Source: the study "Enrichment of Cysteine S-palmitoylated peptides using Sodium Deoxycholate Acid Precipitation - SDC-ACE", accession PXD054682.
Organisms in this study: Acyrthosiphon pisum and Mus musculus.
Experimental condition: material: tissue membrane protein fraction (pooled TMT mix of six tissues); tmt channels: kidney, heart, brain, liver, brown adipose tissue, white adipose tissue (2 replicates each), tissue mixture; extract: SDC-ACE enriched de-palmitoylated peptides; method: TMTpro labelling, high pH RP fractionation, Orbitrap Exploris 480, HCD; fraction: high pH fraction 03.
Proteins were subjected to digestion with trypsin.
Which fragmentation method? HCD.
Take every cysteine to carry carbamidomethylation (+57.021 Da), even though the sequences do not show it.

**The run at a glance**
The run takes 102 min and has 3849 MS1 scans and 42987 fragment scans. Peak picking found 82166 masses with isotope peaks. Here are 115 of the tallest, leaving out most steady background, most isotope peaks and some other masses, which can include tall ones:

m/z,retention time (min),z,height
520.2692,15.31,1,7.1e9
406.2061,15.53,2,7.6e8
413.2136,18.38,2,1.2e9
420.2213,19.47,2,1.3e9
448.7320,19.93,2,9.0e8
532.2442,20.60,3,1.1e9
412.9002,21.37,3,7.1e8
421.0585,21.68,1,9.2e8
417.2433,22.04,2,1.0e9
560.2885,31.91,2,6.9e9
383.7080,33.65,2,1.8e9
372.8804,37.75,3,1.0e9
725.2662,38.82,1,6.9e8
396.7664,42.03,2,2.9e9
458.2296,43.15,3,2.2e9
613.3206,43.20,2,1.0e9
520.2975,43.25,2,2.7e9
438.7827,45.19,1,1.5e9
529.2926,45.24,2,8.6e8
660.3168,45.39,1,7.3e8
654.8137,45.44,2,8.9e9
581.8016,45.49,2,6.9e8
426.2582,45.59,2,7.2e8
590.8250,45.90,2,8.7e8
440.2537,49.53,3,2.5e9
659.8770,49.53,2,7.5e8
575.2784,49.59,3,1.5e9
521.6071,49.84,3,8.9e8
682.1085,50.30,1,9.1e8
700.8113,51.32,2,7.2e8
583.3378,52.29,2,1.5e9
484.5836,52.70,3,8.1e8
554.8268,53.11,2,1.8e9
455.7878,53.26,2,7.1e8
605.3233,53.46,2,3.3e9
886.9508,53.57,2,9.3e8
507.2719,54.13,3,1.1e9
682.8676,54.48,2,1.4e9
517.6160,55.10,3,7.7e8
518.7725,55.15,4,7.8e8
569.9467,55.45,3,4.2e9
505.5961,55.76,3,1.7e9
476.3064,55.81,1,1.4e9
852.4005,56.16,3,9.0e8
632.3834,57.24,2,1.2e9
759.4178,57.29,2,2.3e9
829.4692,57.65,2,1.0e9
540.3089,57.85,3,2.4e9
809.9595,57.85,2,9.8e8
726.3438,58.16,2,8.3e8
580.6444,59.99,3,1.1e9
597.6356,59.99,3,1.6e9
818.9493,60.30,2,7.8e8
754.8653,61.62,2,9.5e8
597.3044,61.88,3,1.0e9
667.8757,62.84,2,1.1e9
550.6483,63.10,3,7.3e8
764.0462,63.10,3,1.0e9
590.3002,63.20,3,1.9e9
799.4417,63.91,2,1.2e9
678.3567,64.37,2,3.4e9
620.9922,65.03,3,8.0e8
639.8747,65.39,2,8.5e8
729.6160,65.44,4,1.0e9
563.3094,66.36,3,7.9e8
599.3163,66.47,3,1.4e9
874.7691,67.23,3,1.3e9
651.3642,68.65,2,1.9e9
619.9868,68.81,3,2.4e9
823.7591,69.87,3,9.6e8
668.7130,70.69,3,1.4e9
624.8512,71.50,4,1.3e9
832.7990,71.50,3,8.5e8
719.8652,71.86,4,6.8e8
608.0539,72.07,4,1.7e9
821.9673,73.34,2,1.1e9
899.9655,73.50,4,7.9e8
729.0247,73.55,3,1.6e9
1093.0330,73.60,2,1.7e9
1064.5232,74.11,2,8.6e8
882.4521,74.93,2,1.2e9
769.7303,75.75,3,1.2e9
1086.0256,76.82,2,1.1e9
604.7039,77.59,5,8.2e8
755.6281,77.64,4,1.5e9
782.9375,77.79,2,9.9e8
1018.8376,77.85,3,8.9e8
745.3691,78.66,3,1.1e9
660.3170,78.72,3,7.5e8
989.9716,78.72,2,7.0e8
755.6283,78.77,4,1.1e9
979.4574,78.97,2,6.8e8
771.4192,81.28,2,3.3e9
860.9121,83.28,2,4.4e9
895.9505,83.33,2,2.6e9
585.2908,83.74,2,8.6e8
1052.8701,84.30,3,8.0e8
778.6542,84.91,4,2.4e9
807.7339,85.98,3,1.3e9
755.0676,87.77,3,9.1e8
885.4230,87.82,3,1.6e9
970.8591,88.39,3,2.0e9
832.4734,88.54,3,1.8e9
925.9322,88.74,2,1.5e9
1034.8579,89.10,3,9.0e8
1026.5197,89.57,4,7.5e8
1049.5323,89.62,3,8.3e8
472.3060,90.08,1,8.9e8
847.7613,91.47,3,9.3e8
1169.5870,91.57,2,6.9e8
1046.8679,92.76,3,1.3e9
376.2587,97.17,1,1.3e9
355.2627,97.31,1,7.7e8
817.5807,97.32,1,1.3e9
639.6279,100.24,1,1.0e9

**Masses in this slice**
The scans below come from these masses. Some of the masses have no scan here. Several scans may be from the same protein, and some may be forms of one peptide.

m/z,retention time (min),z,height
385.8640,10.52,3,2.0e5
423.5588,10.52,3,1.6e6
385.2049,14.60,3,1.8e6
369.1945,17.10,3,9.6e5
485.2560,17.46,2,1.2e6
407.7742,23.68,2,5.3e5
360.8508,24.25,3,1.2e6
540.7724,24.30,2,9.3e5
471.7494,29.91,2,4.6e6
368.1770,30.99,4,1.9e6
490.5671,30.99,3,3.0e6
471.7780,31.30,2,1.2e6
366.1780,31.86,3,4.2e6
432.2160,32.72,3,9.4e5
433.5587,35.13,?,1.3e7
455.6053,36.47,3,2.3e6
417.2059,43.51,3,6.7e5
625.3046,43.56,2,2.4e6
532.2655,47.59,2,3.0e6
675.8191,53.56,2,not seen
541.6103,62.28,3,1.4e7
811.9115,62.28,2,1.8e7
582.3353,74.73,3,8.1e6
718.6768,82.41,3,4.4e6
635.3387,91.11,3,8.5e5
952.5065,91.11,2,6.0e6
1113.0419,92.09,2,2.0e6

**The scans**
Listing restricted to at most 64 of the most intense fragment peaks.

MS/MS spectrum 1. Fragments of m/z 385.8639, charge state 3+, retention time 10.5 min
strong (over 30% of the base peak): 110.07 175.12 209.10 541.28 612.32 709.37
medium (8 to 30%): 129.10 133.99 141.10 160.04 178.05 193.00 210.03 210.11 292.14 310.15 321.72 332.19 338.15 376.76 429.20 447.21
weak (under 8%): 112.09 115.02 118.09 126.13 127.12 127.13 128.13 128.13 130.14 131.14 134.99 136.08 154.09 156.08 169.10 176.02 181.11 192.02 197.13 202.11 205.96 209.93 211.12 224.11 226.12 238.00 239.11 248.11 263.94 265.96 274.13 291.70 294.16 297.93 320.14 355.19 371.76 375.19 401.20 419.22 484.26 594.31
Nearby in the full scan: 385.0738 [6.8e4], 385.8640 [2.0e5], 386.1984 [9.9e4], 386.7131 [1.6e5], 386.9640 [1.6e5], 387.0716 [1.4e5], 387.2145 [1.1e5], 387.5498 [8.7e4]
Peptide: HATHPAGTAHR (confidence 99%)
Source protein: Transmembrane protein 132A (Tmem132a, Q922P8)
What each peak is: [(110.07, "H immonium"), (112.09, "R-NH3 immonium"), (141.10, "int PA-CO"), (169.10, "int PA"), (175.12, "y1+"), (181.11, "a2+"), (209.10, "b2+"), (211.12, "int TH-CO"), (224.11, "b4++"), (226.12, "int PAG"), (239.11, "int TH"), (292.14, "b3-H2O+"), (310.15, "b3+"), (355.19, "y7++"), (419.22, "a4+"), (429.20, "b4-H2O+"), (447.21, "b4+"), (484.26, "y4+"), (541.28, "y5+"), (594.31, "y6-H2O+"), (612.32, "y6+"), (709.37, "y7+")]

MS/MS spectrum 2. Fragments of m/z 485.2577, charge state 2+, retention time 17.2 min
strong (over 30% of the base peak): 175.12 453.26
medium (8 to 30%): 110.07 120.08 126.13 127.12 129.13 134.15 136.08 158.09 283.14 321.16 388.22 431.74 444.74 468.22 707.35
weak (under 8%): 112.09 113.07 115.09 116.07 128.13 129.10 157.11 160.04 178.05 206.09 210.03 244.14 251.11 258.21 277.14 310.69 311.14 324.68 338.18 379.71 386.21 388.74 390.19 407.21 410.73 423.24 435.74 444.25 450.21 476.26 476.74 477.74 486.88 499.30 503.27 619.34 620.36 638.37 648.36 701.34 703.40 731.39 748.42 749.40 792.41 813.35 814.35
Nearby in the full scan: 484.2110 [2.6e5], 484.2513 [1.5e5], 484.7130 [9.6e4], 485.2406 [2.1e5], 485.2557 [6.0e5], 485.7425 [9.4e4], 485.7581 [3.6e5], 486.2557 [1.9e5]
Peptide: [Acetyl]-AHRLQM[Oxidation]R (confidence 99%)
Source protein: Haloacid dehalogenase-like hydrolase domain-containing protein 3 (Hdhd3, Q9CYW4)
What each peak is: [(110.07, "H immonium"), (112.09, "R-NH3 immonium"), (157.11, "y1-H2O+"), (158.09, "y1-NH3+"), (175.12, "y1+"), (251.11, "b2+"), (324.68, "b5++"), (386.21, "y3-CH4SO+"), (390.19, "b3-NH3+"), (407.21, "b3+"), (450.21, "y3+"), (453.26, "parent-CH4SO++"), (476.74, "parent-NH3++"), (499.30, "y4-CH4SO+"), (503.27, "b4-NH3+"), (620.36, "a5+"), (648.36, "b5+"), (731.39, "b6-CH4SO+")]

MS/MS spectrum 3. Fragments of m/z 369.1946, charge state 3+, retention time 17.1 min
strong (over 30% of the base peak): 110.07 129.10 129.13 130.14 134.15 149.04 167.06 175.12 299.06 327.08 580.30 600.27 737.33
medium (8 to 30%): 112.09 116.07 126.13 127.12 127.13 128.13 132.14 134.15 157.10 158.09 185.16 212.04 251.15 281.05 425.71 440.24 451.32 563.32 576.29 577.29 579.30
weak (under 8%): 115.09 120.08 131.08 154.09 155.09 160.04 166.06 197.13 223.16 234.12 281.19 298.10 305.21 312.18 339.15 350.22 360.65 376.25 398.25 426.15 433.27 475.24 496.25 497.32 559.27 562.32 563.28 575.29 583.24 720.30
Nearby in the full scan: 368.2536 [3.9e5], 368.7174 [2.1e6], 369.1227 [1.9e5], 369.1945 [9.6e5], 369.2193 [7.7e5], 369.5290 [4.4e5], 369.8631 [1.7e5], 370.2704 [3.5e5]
Peptide: GVVIHCQHR (confidence 99%)
Source protein: Polyprenal reductase (Srd5a3, Q9WUP4)
What each peak is: [(110.07, "H immonium"), (112.09, "R-NH3 immonium"), (129.10, "a2+"), (157.10, "b2+"), (158.09, "y1-NH3+"), (175.12, "y1+"), (312.18, "y2+"), (350.22, "int VIH"), (360.65, "y5-NH3++"), (425.71, "y6++"), (426.15, "int HCQ"), (440.24, "y3+"), (475.24, "y7++"), (583.24, "y4-NH3+"), (600.27, "y4+"), (720.30, "y5-NH3+"), (737.33, "y5+")]

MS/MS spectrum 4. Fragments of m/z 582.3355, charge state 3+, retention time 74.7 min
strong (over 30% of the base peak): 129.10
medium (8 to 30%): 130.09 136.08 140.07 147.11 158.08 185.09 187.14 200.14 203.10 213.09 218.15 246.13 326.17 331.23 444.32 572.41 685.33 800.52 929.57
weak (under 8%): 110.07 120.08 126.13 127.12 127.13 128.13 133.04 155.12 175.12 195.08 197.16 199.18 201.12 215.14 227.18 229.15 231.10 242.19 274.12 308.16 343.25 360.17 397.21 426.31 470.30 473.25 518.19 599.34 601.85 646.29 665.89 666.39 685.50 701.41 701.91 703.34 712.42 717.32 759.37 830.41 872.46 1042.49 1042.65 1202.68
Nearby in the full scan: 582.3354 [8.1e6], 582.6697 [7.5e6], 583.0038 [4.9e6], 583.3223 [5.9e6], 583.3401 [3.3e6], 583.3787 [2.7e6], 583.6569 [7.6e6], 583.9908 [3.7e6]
Peptide: ETIAKCIEDLKLLAK (confidence 99%)
Source protein: ATP synthase peripheral stalk subunit b, mitochondrial (Atp5pb, Q9CQQ7)
What each peak is: [(129.10, "y1-H2O+"), (130.09, "y1-NH3+"), (133.04, "C(cam) immonium"), (147.11, "y1+"), (200.14, "y2-H2O+"), (201.12, "y2-NH3+"), (203.10, "a2+"), (213.09, "b2-H2O+"), (218.15, "y2+"), (231.10, "b2+"), (326.17, "b3-H2O+"), (331.23, "y3+"), (343.25, "y6++"), (360.17, "int AKC"), (397.21, "b4-H2O+"), (426.31, "y4-H2O+"), (444.32, "y4+"), (470.30, "int DLKL"), (473.25, "int IAKC"), (518.19, "int CIED"), (572.41, "y5+"), (601.85, "y10++"), (665.89, "y11++"), (666.39, "y11++ 13C"), (685.33, "b6-H2O+"), (685.50, "y6+"), (701.41, "y12++"), (701.91, "y12++ 13C"), (703.34, "b6+"), (800.52, "y7+"), (929.57, "y8+"), (1042.49, "b9-H2O+"), (1042.65, "y9+"), (1202.68, "y10+")]

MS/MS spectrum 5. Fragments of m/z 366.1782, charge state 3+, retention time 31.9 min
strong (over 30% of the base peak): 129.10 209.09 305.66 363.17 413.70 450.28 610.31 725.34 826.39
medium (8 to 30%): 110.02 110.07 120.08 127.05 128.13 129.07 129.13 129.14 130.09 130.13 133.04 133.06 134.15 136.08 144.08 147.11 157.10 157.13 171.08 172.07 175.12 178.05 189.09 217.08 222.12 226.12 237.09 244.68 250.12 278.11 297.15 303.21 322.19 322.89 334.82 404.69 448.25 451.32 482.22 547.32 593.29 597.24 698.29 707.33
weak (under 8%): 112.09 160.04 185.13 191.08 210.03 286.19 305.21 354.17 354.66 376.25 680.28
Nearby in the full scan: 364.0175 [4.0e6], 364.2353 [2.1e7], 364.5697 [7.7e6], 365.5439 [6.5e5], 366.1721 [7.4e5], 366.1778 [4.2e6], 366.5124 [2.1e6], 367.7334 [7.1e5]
Peptide: NGVTDCFRK (confidence 99%)
Source protein: Electrogenic aspartate/glutamate antiporter SLC25A13, mitochondrial (Slc25a13, Q9QXX4)
What each peak is: [(112.09, "R-NH3 immonium"), (120.08, "F immonium"), (129.10, "y1-H2O+"), (130.09, "y1-NH3+"), (133.04, "C(cam) immonium"), (144.08, "a2+"), (147.11, "y1+"), (157.10, "int GV"), (172.07, "b2+"), (189.09, "int TD-CO"), (217.08, "int TD"), (286.19, "y2-NH3+"), (297.15, "y4-NH3++"), (303.21, "y2+"), (305.66, "y4++"), (354.17, "y5-H2O++"), (354.66, "y5-NH3++"), (363.17, "y5++"), (404.69, "y6-H2O++"), (413.70, "y6++"), (450.28, "y3+"), (593.29, "y4-NH3+"), (610.31, "y4+"), (707.33, "y5-H2O+"), (725.34, "y5+"), (826.39, "y6+")]

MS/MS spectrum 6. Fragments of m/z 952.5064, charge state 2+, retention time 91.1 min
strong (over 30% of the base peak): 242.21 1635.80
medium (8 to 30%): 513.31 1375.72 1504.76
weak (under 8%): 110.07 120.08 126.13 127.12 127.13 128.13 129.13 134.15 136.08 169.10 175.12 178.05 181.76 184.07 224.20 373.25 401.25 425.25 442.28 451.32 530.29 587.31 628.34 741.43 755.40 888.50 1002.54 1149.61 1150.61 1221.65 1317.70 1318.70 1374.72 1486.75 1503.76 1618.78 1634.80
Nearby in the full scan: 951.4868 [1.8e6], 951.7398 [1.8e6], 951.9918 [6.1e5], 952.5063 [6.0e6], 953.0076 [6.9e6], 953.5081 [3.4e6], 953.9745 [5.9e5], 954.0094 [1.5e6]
Peptide: RIMEGPAFNFLDAPAVR (confidence 90%)
Source protein: Pyruvate dehydrogenase E1 component subunit beta, mitochondrial (Pdhb, Q9D051)
What each peak is: [(120.08, "F immonium"), (175.12, "y1+"), (425.25, "y4-NH3+"), (442.28, "y4+"), (513.31, "y5+"), (628.34, "y6+"), (741.43, "y7+"), (888.50, "y8+"), (1002.54, "y9+"), (1149.61, "y10+"), (1150.61, "y10+ 13C"), (1317.70, "y12+"), (1374.72, "y13+"), (1503.76, "y14+"), (1634.80, "y15+")]

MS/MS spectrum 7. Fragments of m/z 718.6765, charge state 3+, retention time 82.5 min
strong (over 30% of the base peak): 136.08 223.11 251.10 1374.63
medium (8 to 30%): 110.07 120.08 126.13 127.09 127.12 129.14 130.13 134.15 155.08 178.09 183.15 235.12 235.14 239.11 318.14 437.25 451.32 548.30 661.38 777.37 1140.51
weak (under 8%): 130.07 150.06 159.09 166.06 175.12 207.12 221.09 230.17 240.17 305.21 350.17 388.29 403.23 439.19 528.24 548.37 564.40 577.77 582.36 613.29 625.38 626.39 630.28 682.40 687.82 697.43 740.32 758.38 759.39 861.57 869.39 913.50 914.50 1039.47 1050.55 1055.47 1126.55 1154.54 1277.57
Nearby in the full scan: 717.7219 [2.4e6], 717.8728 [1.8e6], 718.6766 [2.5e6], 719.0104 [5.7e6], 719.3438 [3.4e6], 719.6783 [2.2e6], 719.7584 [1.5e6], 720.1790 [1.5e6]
Peptide: SYVYGPIPHTFDRDWVAM (confidence 99%)
Source protein: Cytochrome c oxidase subunit 4 isoform 1, mitochondrial (Cox4i1, P19783)
What each peak is: [(110.07, "H immonium"), (120.08, "F immonium"), (127.09, "int GP-CO"), (136.08, "Y immonium"), (150.06, "y1+"), (155.08, "int GP"), (159.09, "W immonium"), (207.12, "int PH-CO"), (221.09, "y2+"), (223.11, "a2+"), (235.12, "int PH"), (239.11, "int HT"), (251.10, "b2+"), (318.14, "int YGP"), (350.17, "b3+"), (630.28, "y10-H2O++"), (687.82, "y11++"), (777.37, "y6+"), (1039.47, "y8+"), (1140.51, "y9+"), (1277.57, "y10+"), (1374.63, "y11+")]

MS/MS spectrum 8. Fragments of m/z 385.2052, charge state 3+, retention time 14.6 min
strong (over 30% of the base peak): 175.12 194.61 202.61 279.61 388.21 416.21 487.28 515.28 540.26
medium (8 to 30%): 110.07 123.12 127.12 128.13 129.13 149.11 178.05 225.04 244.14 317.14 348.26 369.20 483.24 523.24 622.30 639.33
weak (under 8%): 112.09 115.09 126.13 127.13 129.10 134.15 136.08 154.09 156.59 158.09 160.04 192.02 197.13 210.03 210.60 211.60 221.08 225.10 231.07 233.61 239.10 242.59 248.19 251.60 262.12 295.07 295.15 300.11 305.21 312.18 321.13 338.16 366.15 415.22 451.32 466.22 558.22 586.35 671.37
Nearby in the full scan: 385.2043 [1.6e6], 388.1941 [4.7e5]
Peptide: RCVVVGNGHR (confidence 99%)
Source protein: CMP-N-acetylneuraminate-beta-galactosamide-alpha-2,3-sialyltransferase 4 (St3gal4, Q91Y74)
What each peak is: [(110.07, "H immonium"), (112.09, "R-NH3 immonium"), (156.59, "y2++"), (158.09, "y1-NH3+"), (175.12, "y1+"), (233.61, "y4-NH3++"), (262.12, "y5-NH3++"), (295.15, "y2-NH3+"), (300.11, "b2-NH3+"), (312.18, "y2+"), (317.14, "b2+"), (366.15, "int GNGH"), (369.20, "y3+"), (388.21, "a3+"), (416.21, "b3+"), (466.22, "y4-NH3+"), (483.24, "y4+"), (487.28, "a4+"), (515.28, "b4+"), (523.24, "y5-NH3+"), (540.26, "y5+"), (622.30, "y6-NH3+"), (639.33, "y6+"), (671.37, "b6+")]

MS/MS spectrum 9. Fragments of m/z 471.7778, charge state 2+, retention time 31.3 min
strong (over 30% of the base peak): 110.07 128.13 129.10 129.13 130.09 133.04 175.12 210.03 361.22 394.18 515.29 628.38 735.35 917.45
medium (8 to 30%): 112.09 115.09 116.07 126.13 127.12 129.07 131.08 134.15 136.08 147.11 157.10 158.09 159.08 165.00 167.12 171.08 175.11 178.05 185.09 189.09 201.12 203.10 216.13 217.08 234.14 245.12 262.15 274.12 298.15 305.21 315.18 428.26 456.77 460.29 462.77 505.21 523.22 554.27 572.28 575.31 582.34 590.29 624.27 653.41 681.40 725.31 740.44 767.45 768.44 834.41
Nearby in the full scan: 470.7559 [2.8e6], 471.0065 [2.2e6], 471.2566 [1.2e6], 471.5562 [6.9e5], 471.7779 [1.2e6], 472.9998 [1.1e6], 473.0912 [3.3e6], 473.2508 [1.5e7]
Peptide: ASRSIPGVR (confidence 35%)
Source protein: RING-type E3 ubiquitin transferase (Rnf2, A0A087WP87), if the peptide is right
What each peak is: [(112.09, "R-NH3 immonium"), (131.08, "a2+"), (158.09, "y1-NH3+"), (159.08, "b2+"), (175.12, "y1+"), (298.15, "b3-NH3+"), (315.18, "b3+"), (428.26, "y4+"), (462.77, "parent-H2O++"), (515.29, "b5+"), (628.38, "y6+"), (740.44, "a8+"), (767.45, "y7-NH3+"), (768.44, "b8+")]

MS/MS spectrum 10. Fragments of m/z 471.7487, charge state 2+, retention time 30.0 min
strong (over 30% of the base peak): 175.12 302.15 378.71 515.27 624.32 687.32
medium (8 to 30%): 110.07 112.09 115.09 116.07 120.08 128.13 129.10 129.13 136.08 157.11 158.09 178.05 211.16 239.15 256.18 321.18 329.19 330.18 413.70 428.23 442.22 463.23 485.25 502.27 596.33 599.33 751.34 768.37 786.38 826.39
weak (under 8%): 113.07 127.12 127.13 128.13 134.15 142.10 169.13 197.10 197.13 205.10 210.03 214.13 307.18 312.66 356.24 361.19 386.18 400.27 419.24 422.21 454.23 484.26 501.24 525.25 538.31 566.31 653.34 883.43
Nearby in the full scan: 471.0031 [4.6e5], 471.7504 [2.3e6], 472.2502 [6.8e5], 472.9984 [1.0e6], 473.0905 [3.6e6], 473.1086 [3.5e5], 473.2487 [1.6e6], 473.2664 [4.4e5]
Peptide: VRGDGRPW (confidence 99%)
Source protein: Complex I intermediate-associated protein 30, mitochondrial (Ndufaf1, Q9CWX2)
What each peak is: [(112.09, "R-NH3 immonium"), (205.10, "y1+"), (239.15, "b2-NH3+"), (256.18, "b2+"), (302.15, "y2+"), (312.66, "b6-NH3++"), (321.18, "b6++"), (361.19, "b7-NH3++"), (386.18, "int RGDG"), (413.70, "y7-NH3++"), (422.21, "y7++"), (428.23, "b4+"), (463.23, "parent-NH3++"), (485.25, "b5+"), (515.27, "y4+"), (624.32, "b6-NH3+"), (687.32, "y6+"), (826.39, "y7-NH3+")]

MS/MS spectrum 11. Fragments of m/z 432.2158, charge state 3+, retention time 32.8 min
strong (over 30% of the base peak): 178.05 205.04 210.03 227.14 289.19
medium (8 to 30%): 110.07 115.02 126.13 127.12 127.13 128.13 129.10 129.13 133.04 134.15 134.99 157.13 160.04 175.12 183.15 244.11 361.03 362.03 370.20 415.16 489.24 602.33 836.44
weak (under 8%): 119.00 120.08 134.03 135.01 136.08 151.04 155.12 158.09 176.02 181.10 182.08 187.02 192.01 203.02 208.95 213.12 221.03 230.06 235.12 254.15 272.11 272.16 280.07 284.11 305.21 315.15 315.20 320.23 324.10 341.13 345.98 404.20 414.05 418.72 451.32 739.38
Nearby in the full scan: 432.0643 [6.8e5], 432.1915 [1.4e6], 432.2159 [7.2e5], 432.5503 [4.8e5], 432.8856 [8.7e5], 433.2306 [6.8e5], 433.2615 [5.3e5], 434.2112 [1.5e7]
Peptide: ALCNPHIQADR (confidence 99%)
Source protein: AP-4 complex subunit beta-1 (Ap4b1, Q9WV76)
What each peak is: [(110.07, "H immonium"), (133.04, "C(cam) immonium"), (157.13, "a2+"), (158.09, "y1-NH3+"), (175.12, "y1+"), (181.10, "y3++"), (370.20, "y6++"), (418.72, "y7++"), (489.24, "y4+"), (602.33, "y5+"), (739.38, "y6+"), (836.44, "y7+")]

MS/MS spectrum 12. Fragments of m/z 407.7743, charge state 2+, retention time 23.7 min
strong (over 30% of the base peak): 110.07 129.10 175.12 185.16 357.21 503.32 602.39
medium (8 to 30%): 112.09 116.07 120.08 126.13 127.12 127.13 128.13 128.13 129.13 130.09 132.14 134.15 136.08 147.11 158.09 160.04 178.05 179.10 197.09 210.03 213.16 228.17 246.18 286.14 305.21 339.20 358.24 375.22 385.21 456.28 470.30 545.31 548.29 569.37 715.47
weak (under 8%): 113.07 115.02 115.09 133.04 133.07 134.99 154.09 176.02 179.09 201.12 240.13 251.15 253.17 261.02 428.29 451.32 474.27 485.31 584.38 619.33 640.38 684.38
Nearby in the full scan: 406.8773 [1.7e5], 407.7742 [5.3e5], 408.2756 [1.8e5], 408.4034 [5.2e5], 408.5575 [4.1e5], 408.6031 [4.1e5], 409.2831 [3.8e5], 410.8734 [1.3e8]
Peptide: VIVKEVK (confidence 99%)
Source protein: Envoplakin (Evpl, Q9D952)
What each peak is: [(129.10, "y1-H2O+"), (130.09, "y1-NH3+"), (147.11, "y1+"), (185.16, "a2+"), (213.16, "b2+"), (228.17, "y2-H2O+"), (246.18, "y2+"), (357.21, "y3-H2O+"), (358.24, "y6++"), (375.22, "y3+"), (456.28, "int VKEV"), (470.30, "int IVKE"), (485.31, "y4-H2O+"), (503.32, "y4+"), (569.37, "b5+"), (584.38, "y5-H2O+"), (602.39, "y5+"), (715.47, "y6+")]

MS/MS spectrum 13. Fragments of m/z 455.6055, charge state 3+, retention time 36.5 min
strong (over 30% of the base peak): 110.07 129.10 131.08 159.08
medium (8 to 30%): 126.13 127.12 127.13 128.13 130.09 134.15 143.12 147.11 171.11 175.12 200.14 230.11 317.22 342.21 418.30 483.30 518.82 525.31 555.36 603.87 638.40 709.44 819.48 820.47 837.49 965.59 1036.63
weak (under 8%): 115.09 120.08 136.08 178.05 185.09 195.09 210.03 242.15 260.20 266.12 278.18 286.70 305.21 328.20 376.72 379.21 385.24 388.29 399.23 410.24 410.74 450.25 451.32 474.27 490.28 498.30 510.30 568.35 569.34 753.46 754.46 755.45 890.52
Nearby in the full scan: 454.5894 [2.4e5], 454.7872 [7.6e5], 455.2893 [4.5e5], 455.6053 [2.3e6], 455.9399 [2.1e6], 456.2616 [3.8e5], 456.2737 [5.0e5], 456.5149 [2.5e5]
Peptide: SAAVAKQALAHGLK (confidence 99%)
Source protein: Aconitate hydratase, mitochondrial (Aco2, Q99KI0)
What each peak is: [(110.07, "H immonium"), (129.10, "y1-H2O+"), (130.09, "y1-NH3+"), (131.08, "a2+"), (143.12, "int AV-CO"), (147.11, "y1+"), (159.08, "b2+"), (171.11, "int AV"), (195.09, "int HG"), (200.14, "int AK"), (230.11, "b3+"), (242.15, "int AAV"), (260.20, "y2+"), (266.12, "int AHG"), (317.22, "y3+"), (328.20, "int AKQ"), (379.21, "int LAHG"), (399.23, "int AKQA"), (410.74, "y8-NH3++"), (483.30, "y9++"), (510.30, "b6-H2O+"), (518.82, "y10++"), (525.31, "y5+"), (568.35, "y11++"), (603.87, "y12++"), (638.40, "y6+"), (709.44, "y7+"), (820.47, "y8-NH3+"), (837.49, "y8+"), (965.59, "y9+"), (1036.63, "y10+")]

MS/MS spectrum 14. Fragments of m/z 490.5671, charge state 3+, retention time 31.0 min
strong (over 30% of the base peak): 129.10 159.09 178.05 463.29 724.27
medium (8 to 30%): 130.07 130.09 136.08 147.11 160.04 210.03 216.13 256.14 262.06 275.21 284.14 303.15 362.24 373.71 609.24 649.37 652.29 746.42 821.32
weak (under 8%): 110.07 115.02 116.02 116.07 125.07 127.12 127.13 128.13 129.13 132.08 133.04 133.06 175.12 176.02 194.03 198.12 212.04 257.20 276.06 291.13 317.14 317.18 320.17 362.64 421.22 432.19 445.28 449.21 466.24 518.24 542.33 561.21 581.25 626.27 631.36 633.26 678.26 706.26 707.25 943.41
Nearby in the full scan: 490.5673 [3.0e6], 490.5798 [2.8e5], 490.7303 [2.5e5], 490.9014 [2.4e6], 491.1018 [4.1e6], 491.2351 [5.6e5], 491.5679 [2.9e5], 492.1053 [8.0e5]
Peptide: YRECDPWTSKK (confidence 99%)
Source protein: Sodium-coupled monocarboxylate transporter 1 (Slc5a8, Q8BYF6)
What each peak is: [(129.10, "y1-H2O+"), (130.09, "y1-NH3+"), (133.04, "C(cam) immonium"), (136.08, "Y immonium"), (147.11, "y1+"), (159.09, "W immonium"), (198.12, "int SK-H2O"), (216.13, "int SK"), (256.14, "int PW-CO"), (257.20, "y2-H2O+"), (275.21, "y2+"), (276.06, "int CD"), (284.14, "int PW"), (303.15, "b2-NH3+"), (317.18, "int TSK"), (320.17, "b2+"), (362.24, "y3+"), (362.64, "b5++"), (373.71, "y6++"), (421.22, "a3+"), (432.19, "b3-NH3+"), (445.28, "y4-H2O+"), (449.21, "b3+"), (463.29, "y4+"), (561.21, "int RECD"), (581.25, "a4+"), (609.24, "b4+"), (631.36, "y5-H2O+"), (649.37, "y5+"), (706.26, "b5-H2O+"), (707.25, "b5-NH3+"), (724.27, "b5+"), (746.42, "y6+"), (821.32, "b6+")]

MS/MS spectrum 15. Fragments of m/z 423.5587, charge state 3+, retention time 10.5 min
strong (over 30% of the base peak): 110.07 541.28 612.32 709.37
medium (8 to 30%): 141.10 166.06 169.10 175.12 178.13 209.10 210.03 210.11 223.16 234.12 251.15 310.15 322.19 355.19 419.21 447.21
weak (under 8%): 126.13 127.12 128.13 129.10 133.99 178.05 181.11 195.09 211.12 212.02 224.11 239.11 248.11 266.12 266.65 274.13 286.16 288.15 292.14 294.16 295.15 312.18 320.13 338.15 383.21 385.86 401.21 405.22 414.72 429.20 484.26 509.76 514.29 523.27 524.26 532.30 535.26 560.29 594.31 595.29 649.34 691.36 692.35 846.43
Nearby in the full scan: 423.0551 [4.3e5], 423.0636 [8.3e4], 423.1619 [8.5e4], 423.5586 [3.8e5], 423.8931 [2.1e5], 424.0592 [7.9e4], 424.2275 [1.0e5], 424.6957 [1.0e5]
Relative to scan 1, this peptide measures about 113.08 Da heavier. The two peak together, so the shorter may have broken off the longer in the ion source. Shared peaks include scan 1's y1+, y4+, y5+, y6+, y7+ and y7++. Moved by the same mass: scan 1's b2+ to 322.19 (b3+ here), b4+ to 560.29 (b5+ here).
Peptide: LHATHPAGTAHR (confidence 99%)
Source protein: Transmembrane protein 132A (Tmem132a, Q922P8)
What each peak is: [(110.07, "H immonium"), (141.10, "int PA-CO"), (169.10, "int PA"), (175.12, "y1+"), (181.11, "int HA-CO"), (209.10, "int HA"), (211.12, "int TH-CO"), (223.16, "a2+"), (234.12, "y4-NH3++"), (239.11, "int TH"), (251.15, "b2+"), (292.14, "int HAT-H2O"), (295.15, "y2-NH3+"), (310.15, "int HAT"), (312.18, "y2+"), (322.19, "b3+"), (355.19, "y7++"), (383.21, "y3+"), (385.86, "y11+++"), (405.22, "b4-H2O+"), (414.72, "y8-H2O++"), (447.21, "int HATH"), (484.26, "y4+"), (509.76, "y10++"), (523.27, "y5-H2O+"), (524.26, "y5-NH3+"), (532.30, "a5+"), (535.26, "int PAGTAH"), (541.28, "y5+"), (560.29, "b5+"), (594.31, "y6-H2O+"), (595.29, "y6-NH3+"), (612.32, "y6+"), (691.36, "y7-H2O+"), (692.35, "y7-NH3+"), (709.37, "y7+"), (846.43, "y8+")]

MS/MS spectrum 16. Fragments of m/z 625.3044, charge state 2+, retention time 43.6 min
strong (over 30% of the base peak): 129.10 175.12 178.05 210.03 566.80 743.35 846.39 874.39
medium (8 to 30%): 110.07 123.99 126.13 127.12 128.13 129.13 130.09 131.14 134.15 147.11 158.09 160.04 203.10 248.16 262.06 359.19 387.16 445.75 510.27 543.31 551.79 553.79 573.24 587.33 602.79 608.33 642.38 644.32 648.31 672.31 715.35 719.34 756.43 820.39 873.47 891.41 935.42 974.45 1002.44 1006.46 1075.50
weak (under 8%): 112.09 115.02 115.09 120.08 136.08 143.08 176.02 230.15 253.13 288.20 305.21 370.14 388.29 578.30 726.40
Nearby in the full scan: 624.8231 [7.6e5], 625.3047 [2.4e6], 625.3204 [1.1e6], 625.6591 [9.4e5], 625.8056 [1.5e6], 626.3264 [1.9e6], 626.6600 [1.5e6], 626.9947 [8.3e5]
Peptide: DRDWVAMQTK (confidence 99%)
Source protein: Cytochrome c oxidase subunit 4 isoform 1, mitochondrial (Cox4i1, P19783)
What each peak is: [(112.09, "R-NH3 immonium"), (129.10, "y1-H2O+"), (130.09, "y1-NH3+"), (147.11, "y1+"), (230.15, "y2-H2O+"), (248.16, "y2+"), (359.19, "y3-NH3+"), (370.14, "b3-NH3+"), (387.16, "b3+"), (573.24, "b4+"), (578.30, "y5+"), (644.32, "a5+"), (672.31, "b5+"), (715.35, "a6+"), (743.35, "b6+"), (846.39, "a7+"), (874.39, "b7+"), (974.45, "a8+"), (1002.44, "b8+")]

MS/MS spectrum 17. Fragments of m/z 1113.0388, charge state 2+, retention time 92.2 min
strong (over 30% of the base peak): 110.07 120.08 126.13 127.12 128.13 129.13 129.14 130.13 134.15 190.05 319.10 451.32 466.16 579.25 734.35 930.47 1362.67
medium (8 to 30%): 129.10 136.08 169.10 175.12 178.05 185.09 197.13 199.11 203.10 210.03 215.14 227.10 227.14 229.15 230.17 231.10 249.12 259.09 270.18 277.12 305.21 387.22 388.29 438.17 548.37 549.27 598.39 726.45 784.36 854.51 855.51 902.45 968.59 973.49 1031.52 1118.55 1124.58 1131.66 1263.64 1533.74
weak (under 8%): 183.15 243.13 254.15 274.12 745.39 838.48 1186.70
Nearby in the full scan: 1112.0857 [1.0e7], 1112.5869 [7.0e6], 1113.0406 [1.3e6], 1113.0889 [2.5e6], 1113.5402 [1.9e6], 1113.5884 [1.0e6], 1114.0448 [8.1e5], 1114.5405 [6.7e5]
Peptide: [Acetyl]-M[Oxidation]EFLLGNPFSTPVGQCLEK (confidence 99%)
Source protein: TOM1-like protein 2 (Tom1l2, Q5SRX1)
What each peak is: [(120.08, "F immonium"), (129.10, "y1-H2O+"), (190.05, "b1+"), (254.15, "int PVG"), (319.10, "b2+"), (438.17, "a3+"), (466.16, "b3+"), (549.27, "y4+"), (579.25, "b4+"), (734.35, "y6+"), (930.47, "y8+"), (1031.52, "y9+"), (1118.55, "y10+"), (1362.67, "y12+"), (1533.74, "y14+")]

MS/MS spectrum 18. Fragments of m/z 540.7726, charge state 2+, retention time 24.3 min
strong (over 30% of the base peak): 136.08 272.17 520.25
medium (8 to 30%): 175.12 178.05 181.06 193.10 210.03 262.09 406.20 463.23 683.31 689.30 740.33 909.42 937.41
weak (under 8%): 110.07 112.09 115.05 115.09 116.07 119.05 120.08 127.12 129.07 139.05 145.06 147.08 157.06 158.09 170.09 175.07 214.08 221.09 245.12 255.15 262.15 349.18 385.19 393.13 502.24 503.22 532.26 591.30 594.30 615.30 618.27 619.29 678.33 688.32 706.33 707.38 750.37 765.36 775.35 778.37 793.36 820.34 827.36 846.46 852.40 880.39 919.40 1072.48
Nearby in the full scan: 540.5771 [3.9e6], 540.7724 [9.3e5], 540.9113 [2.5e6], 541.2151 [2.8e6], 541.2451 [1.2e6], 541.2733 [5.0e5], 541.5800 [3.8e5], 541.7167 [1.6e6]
Peptide: GCRLQYQR (confidence 98%)
Source protein: Transmembrane protein 132A (Tmem132a, Q922P8)
What each peak is: [(112.09, "R-NH3 immonium"), (136.08, "Y immonium"), (158.09, "y1-NH3+"), (175.12, "y1+"), (532.26, "parent-NH3++"), (594.30, "y4+"), (615.30, "b5+"), (707.38, "y5+"), (750.37, "a6+"), (778.37, "b6+"), (846.46, "y6-NH3+")]
Looks chimeric with: NM[Oxidation]MAACDPR [z=2] - b2+ 262.09, y2+ 272.17, b3+ 393.13, y5+ 618.27, y6+ 689.30, y7+ 820.34

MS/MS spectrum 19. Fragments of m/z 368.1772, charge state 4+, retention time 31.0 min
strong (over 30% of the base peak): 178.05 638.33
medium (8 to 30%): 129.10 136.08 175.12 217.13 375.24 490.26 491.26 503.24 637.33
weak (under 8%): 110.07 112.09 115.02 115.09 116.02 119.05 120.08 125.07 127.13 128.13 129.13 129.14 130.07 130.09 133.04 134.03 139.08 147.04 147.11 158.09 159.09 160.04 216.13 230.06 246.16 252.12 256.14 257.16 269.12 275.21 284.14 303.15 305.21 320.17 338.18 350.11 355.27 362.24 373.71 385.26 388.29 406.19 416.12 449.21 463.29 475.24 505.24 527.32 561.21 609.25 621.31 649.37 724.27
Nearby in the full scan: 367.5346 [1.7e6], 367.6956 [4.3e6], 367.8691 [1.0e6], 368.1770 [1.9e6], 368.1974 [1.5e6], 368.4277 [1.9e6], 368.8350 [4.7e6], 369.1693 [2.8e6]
The same neutral mass as scan 14, in a different charge state and at about the same time. Recurring here: that scan's b4+, b5+, y1+, y2+, y3+, y4+, y5+ and y6++.
Peptide: YRECDPWTSKK (confidence 90%)
Source protein: Sodium-coupled monocarboxylate transporter 1 (Slc5a8, Q8BYF6)
What each peak is: [(112.09, "R-NH3 immonium"), (129.10, "y1-H2O+"), (130.09, "y1-NH3+"), (133.04, "C(cam) immonium"), (136.08, "Y immonium"), (147.11, "y1+"), (159.09, "W immonium"), (275.21, "y2+"), (303.15, "b2-NH3+"), (320.17, "b2+"), (362.24, "y3+"), (373.71, "y6++"), (449.21, "b3+"), (463.29, "y4+"), (609.25, "b4+"), (649.37, "y5+"), (724.27, "b5+")]

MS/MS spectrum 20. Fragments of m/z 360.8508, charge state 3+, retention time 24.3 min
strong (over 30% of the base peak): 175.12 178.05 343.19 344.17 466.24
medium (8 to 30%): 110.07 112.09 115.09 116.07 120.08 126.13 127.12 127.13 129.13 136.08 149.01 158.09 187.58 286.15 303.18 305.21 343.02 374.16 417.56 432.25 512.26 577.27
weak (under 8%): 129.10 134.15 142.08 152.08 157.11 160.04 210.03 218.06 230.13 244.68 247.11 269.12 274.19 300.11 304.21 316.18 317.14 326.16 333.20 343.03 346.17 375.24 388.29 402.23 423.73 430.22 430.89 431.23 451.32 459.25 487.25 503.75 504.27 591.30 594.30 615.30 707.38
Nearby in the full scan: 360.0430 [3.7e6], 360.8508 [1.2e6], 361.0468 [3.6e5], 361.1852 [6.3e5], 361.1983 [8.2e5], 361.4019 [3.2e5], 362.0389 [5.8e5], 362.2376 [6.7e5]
Same neutral mass as scan 18, in a different charge state and at about the same time. The peaks in common include scan 18's b5+, y1+, y4+ and y5+.
Peptide: GCRLQYQR (confidence 99%)
Source protein: Transmembrane protein 132A (Tmem132a, Q922P8)
What each peak is: [(112.09, "R-NH3 immonium"), (136.08, "Y immonium"), (157.11, "y1-H2O+"), (158.09, "y1-NH3+"), (175.12, "y1+"), (187.58, "b3++"), (218.06, "b2+"), (286.15, "y2-NH3+"), (303.18, "y2+"), (346.17, "a3+"), (374.16, "b3+"), (423.73, "y6-NH3++"), (430.22, "int CRL"), (432.25, "y6++"), (459.25, "a4+"), (466.24, "y3+"), (487.25, "b4+"), (503.75, "y7-NH3++"), (512.26, "y7++"), (577.27, "y4-NH3+"), (594.30, "y4+"), (615.30, "b5+"), (707.38, "y5+")]

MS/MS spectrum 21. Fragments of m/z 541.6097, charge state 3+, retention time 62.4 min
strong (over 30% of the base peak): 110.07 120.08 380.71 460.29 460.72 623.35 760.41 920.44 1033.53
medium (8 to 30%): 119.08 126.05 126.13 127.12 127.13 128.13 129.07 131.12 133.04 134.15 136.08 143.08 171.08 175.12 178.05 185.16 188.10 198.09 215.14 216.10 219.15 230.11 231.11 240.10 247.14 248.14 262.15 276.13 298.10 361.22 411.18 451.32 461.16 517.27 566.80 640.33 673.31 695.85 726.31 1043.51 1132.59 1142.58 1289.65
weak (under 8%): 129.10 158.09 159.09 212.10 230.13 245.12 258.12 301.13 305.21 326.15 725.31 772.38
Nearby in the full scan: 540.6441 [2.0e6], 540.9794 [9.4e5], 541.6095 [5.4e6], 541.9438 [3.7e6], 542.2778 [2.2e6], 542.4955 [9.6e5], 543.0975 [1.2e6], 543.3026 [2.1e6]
Peptide: NTQFVLCHYVVSR (confidence 99%)
Source protein: Sterol 26-hydroxylase, mitochondrial (Cyp27a1, Q9DBG1)
What each peak is: [(110.07, "H immonium"), (120.08, "F immonium"), (133.04, "C(cam) immonium"), (136.08, "Y immonium"), (158.09, "y1-NH3+"), (175.12, "y1+"), (188.10, "a2+"), (198.09, "b2-H2O+"), (212.10, "int TQ-H2O"), (216.10, "b2+"), (219.15, "int FV-CO"), (230.11, "int TQ"), (245.12, "y2-NH3+"), (247.14, "int FV"), (248.14, "int QF-CO"), (262.15, "y2+"), (276.13, "int QF"), (298.10, "int CH"), (301.13, "int HY"), (326.15, "b3-H2O+"), (361.22, "y3+"), (380.71, "y6++"), (411.18, "int LCH"), (460.29, "y4+"), (460.72, "y7++"), (461.16, "int CHY"), (517.27, "y8++"), (566.80, "y9++"), (623.35, "y5+"), (640.33, "y10++"), (695.85, "y11-NH3++"), (760.41, "y6+"), (920.44, "y7+"), (1033.53, "y8+"), (1132.59, "y9+")]

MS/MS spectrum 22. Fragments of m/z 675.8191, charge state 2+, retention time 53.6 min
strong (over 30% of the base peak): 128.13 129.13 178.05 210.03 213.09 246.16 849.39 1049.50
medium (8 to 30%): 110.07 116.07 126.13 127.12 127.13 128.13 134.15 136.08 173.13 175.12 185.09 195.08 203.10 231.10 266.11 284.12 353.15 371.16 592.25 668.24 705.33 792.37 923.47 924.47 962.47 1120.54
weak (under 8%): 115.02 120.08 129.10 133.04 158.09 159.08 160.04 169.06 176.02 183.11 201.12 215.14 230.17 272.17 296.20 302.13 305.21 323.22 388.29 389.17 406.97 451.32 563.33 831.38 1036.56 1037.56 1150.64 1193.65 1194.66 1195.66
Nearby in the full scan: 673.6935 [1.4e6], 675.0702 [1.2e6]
Peptide: not identified

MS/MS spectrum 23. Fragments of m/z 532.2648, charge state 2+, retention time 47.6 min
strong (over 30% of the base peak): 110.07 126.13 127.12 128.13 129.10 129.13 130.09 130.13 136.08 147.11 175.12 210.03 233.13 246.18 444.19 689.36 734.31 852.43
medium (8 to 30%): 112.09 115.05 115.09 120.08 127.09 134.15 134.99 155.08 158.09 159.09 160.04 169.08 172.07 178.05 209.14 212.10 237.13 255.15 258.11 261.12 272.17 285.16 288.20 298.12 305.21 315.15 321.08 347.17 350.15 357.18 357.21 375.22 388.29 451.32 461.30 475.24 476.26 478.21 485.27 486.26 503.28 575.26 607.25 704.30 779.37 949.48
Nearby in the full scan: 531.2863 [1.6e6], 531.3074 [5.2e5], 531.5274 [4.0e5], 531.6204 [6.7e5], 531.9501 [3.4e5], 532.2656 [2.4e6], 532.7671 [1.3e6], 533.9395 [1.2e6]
Peptide: GGPYWQEVK (confidence 99%)
Source protein: Complex I intermediate-associated protein 30, mitochondrial (Ndufaf1, Q9CWX2)
What each peak is: [(115.05, "b2+"), (129.10, "y1-H2O+"), (130.09, "y1-NH3+"), (136.08, "Y immonium"), (147.11, "y1+"), (159.09, "W immonium"), (212.10, "b3+"), (246.18, "y2+"), (357.18, "int QEV"), (357.21, "y3-H2O+"), (375.22, "y3+"), (444.19, "int WQE"), (475.24, "y7++"), (478.21, "int YWQ"), (485.27, "y4-H2O+"), (486.26, "y4-NH3+"), (503.28, "y4+"), (575.26, "int PYWQ"), (607.25, "int YWQE"), (689.36, "y5+"), (704.30, "int PYWQE"), (852.43, "y6+"), (949.48, "y7+")]

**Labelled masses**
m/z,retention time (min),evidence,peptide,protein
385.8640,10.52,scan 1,HATHPAGTAHR,Tmem132a
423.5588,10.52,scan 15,LHATHPAGTAHR,Tmem132a
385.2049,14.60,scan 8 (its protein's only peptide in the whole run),RCVVVGNGHR,St3gal4 (rests on one peptide)
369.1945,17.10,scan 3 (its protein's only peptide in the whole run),GVVIHCQHR,Srd5a3 (rests on one peptide)
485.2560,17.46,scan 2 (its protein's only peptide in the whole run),[Acetyl]-AHRLQM[Oxidation]R,Hdhd3 (rests on one peptide)
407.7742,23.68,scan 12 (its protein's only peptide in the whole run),VIVKEVK,Evpl (rests on one peptide)
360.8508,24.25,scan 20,GCRLQYQR,Tmem132a
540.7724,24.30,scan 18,GCRLQYQR,Tmem132a
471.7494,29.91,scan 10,VRGDGRPW,Ndufaf1
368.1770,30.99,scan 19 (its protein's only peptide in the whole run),YRECDPWTSKK,Slc5a8 (rests on one peptide)
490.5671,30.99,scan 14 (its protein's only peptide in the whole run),YRECDPWTSKK,Slc5a8 (rests on one peptide)
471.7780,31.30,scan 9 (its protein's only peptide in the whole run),ASRSIPGVR (only a guess),"Rnf2, if the peptide is right (rests on one peptide)"
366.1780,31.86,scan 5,NGVTDCFRK,Slc25a13
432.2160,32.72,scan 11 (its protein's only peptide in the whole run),ALCNPHIQADR,Ap4b1 (rests on one peptide)
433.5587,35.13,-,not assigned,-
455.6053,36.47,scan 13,SAAVAKQALAHGLK,Aco2
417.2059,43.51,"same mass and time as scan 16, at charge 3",DRDWVAMQTK,Cox4i1
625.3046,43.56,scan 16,DRDWVAMQTK,Cox4i1
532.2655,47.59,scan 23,GGPYWQEVK,Ndufaf1
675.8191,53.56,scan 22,not assigned,-
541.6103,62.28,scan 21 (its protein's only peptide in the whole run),NTQFVLCHYVVSR,Cyp27a1 (rests on one peptide)
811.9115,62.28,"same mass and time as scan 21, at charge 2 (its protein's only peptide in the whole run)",NTQFVLCHYVVSR,Cyp27a1 (rests on one peptide)
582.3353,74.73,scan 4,ETIAKCIEDLKLLAK,Atp5pb
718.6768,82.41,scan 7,SYVYGPIPHTFDRDWVAM,Cox4i1
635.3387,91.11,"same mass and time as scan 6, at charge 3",RIMEGPAFNFLDAPAVR,Pdhb
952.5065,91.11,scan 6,RIMEGPAFNFLDAPAVR,Pdhb
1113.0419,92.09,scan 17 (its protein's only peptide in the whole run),[Acetyl]-M[Oxidation]EFLLGNPFSTPVGQCLEK,Tom1l2 (rests on one peptide)

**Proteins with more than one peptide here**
- Scans 1, 15, 18 and 20: 3 peptides of Transmembrane protein 132A (Tmem132a, Q922P8). These scans cover residues 158-169 and 533-540 of its 1018 residues.
- Scans 7 and 16: 2 peptides of Cytochrome c oxidase subunit 4 isoform 1, mitochondrial (Cox4i1, P19783). These scans cover residues 123-143 of its 169 residues.
- Scans 10 and 23: 2 peptides of Complex I intermediate-associated protein 30, mitochondrial (Ndufaf1, Q9CWX2). These scans cover residues 213-220 and 246-254 of its 328 residues.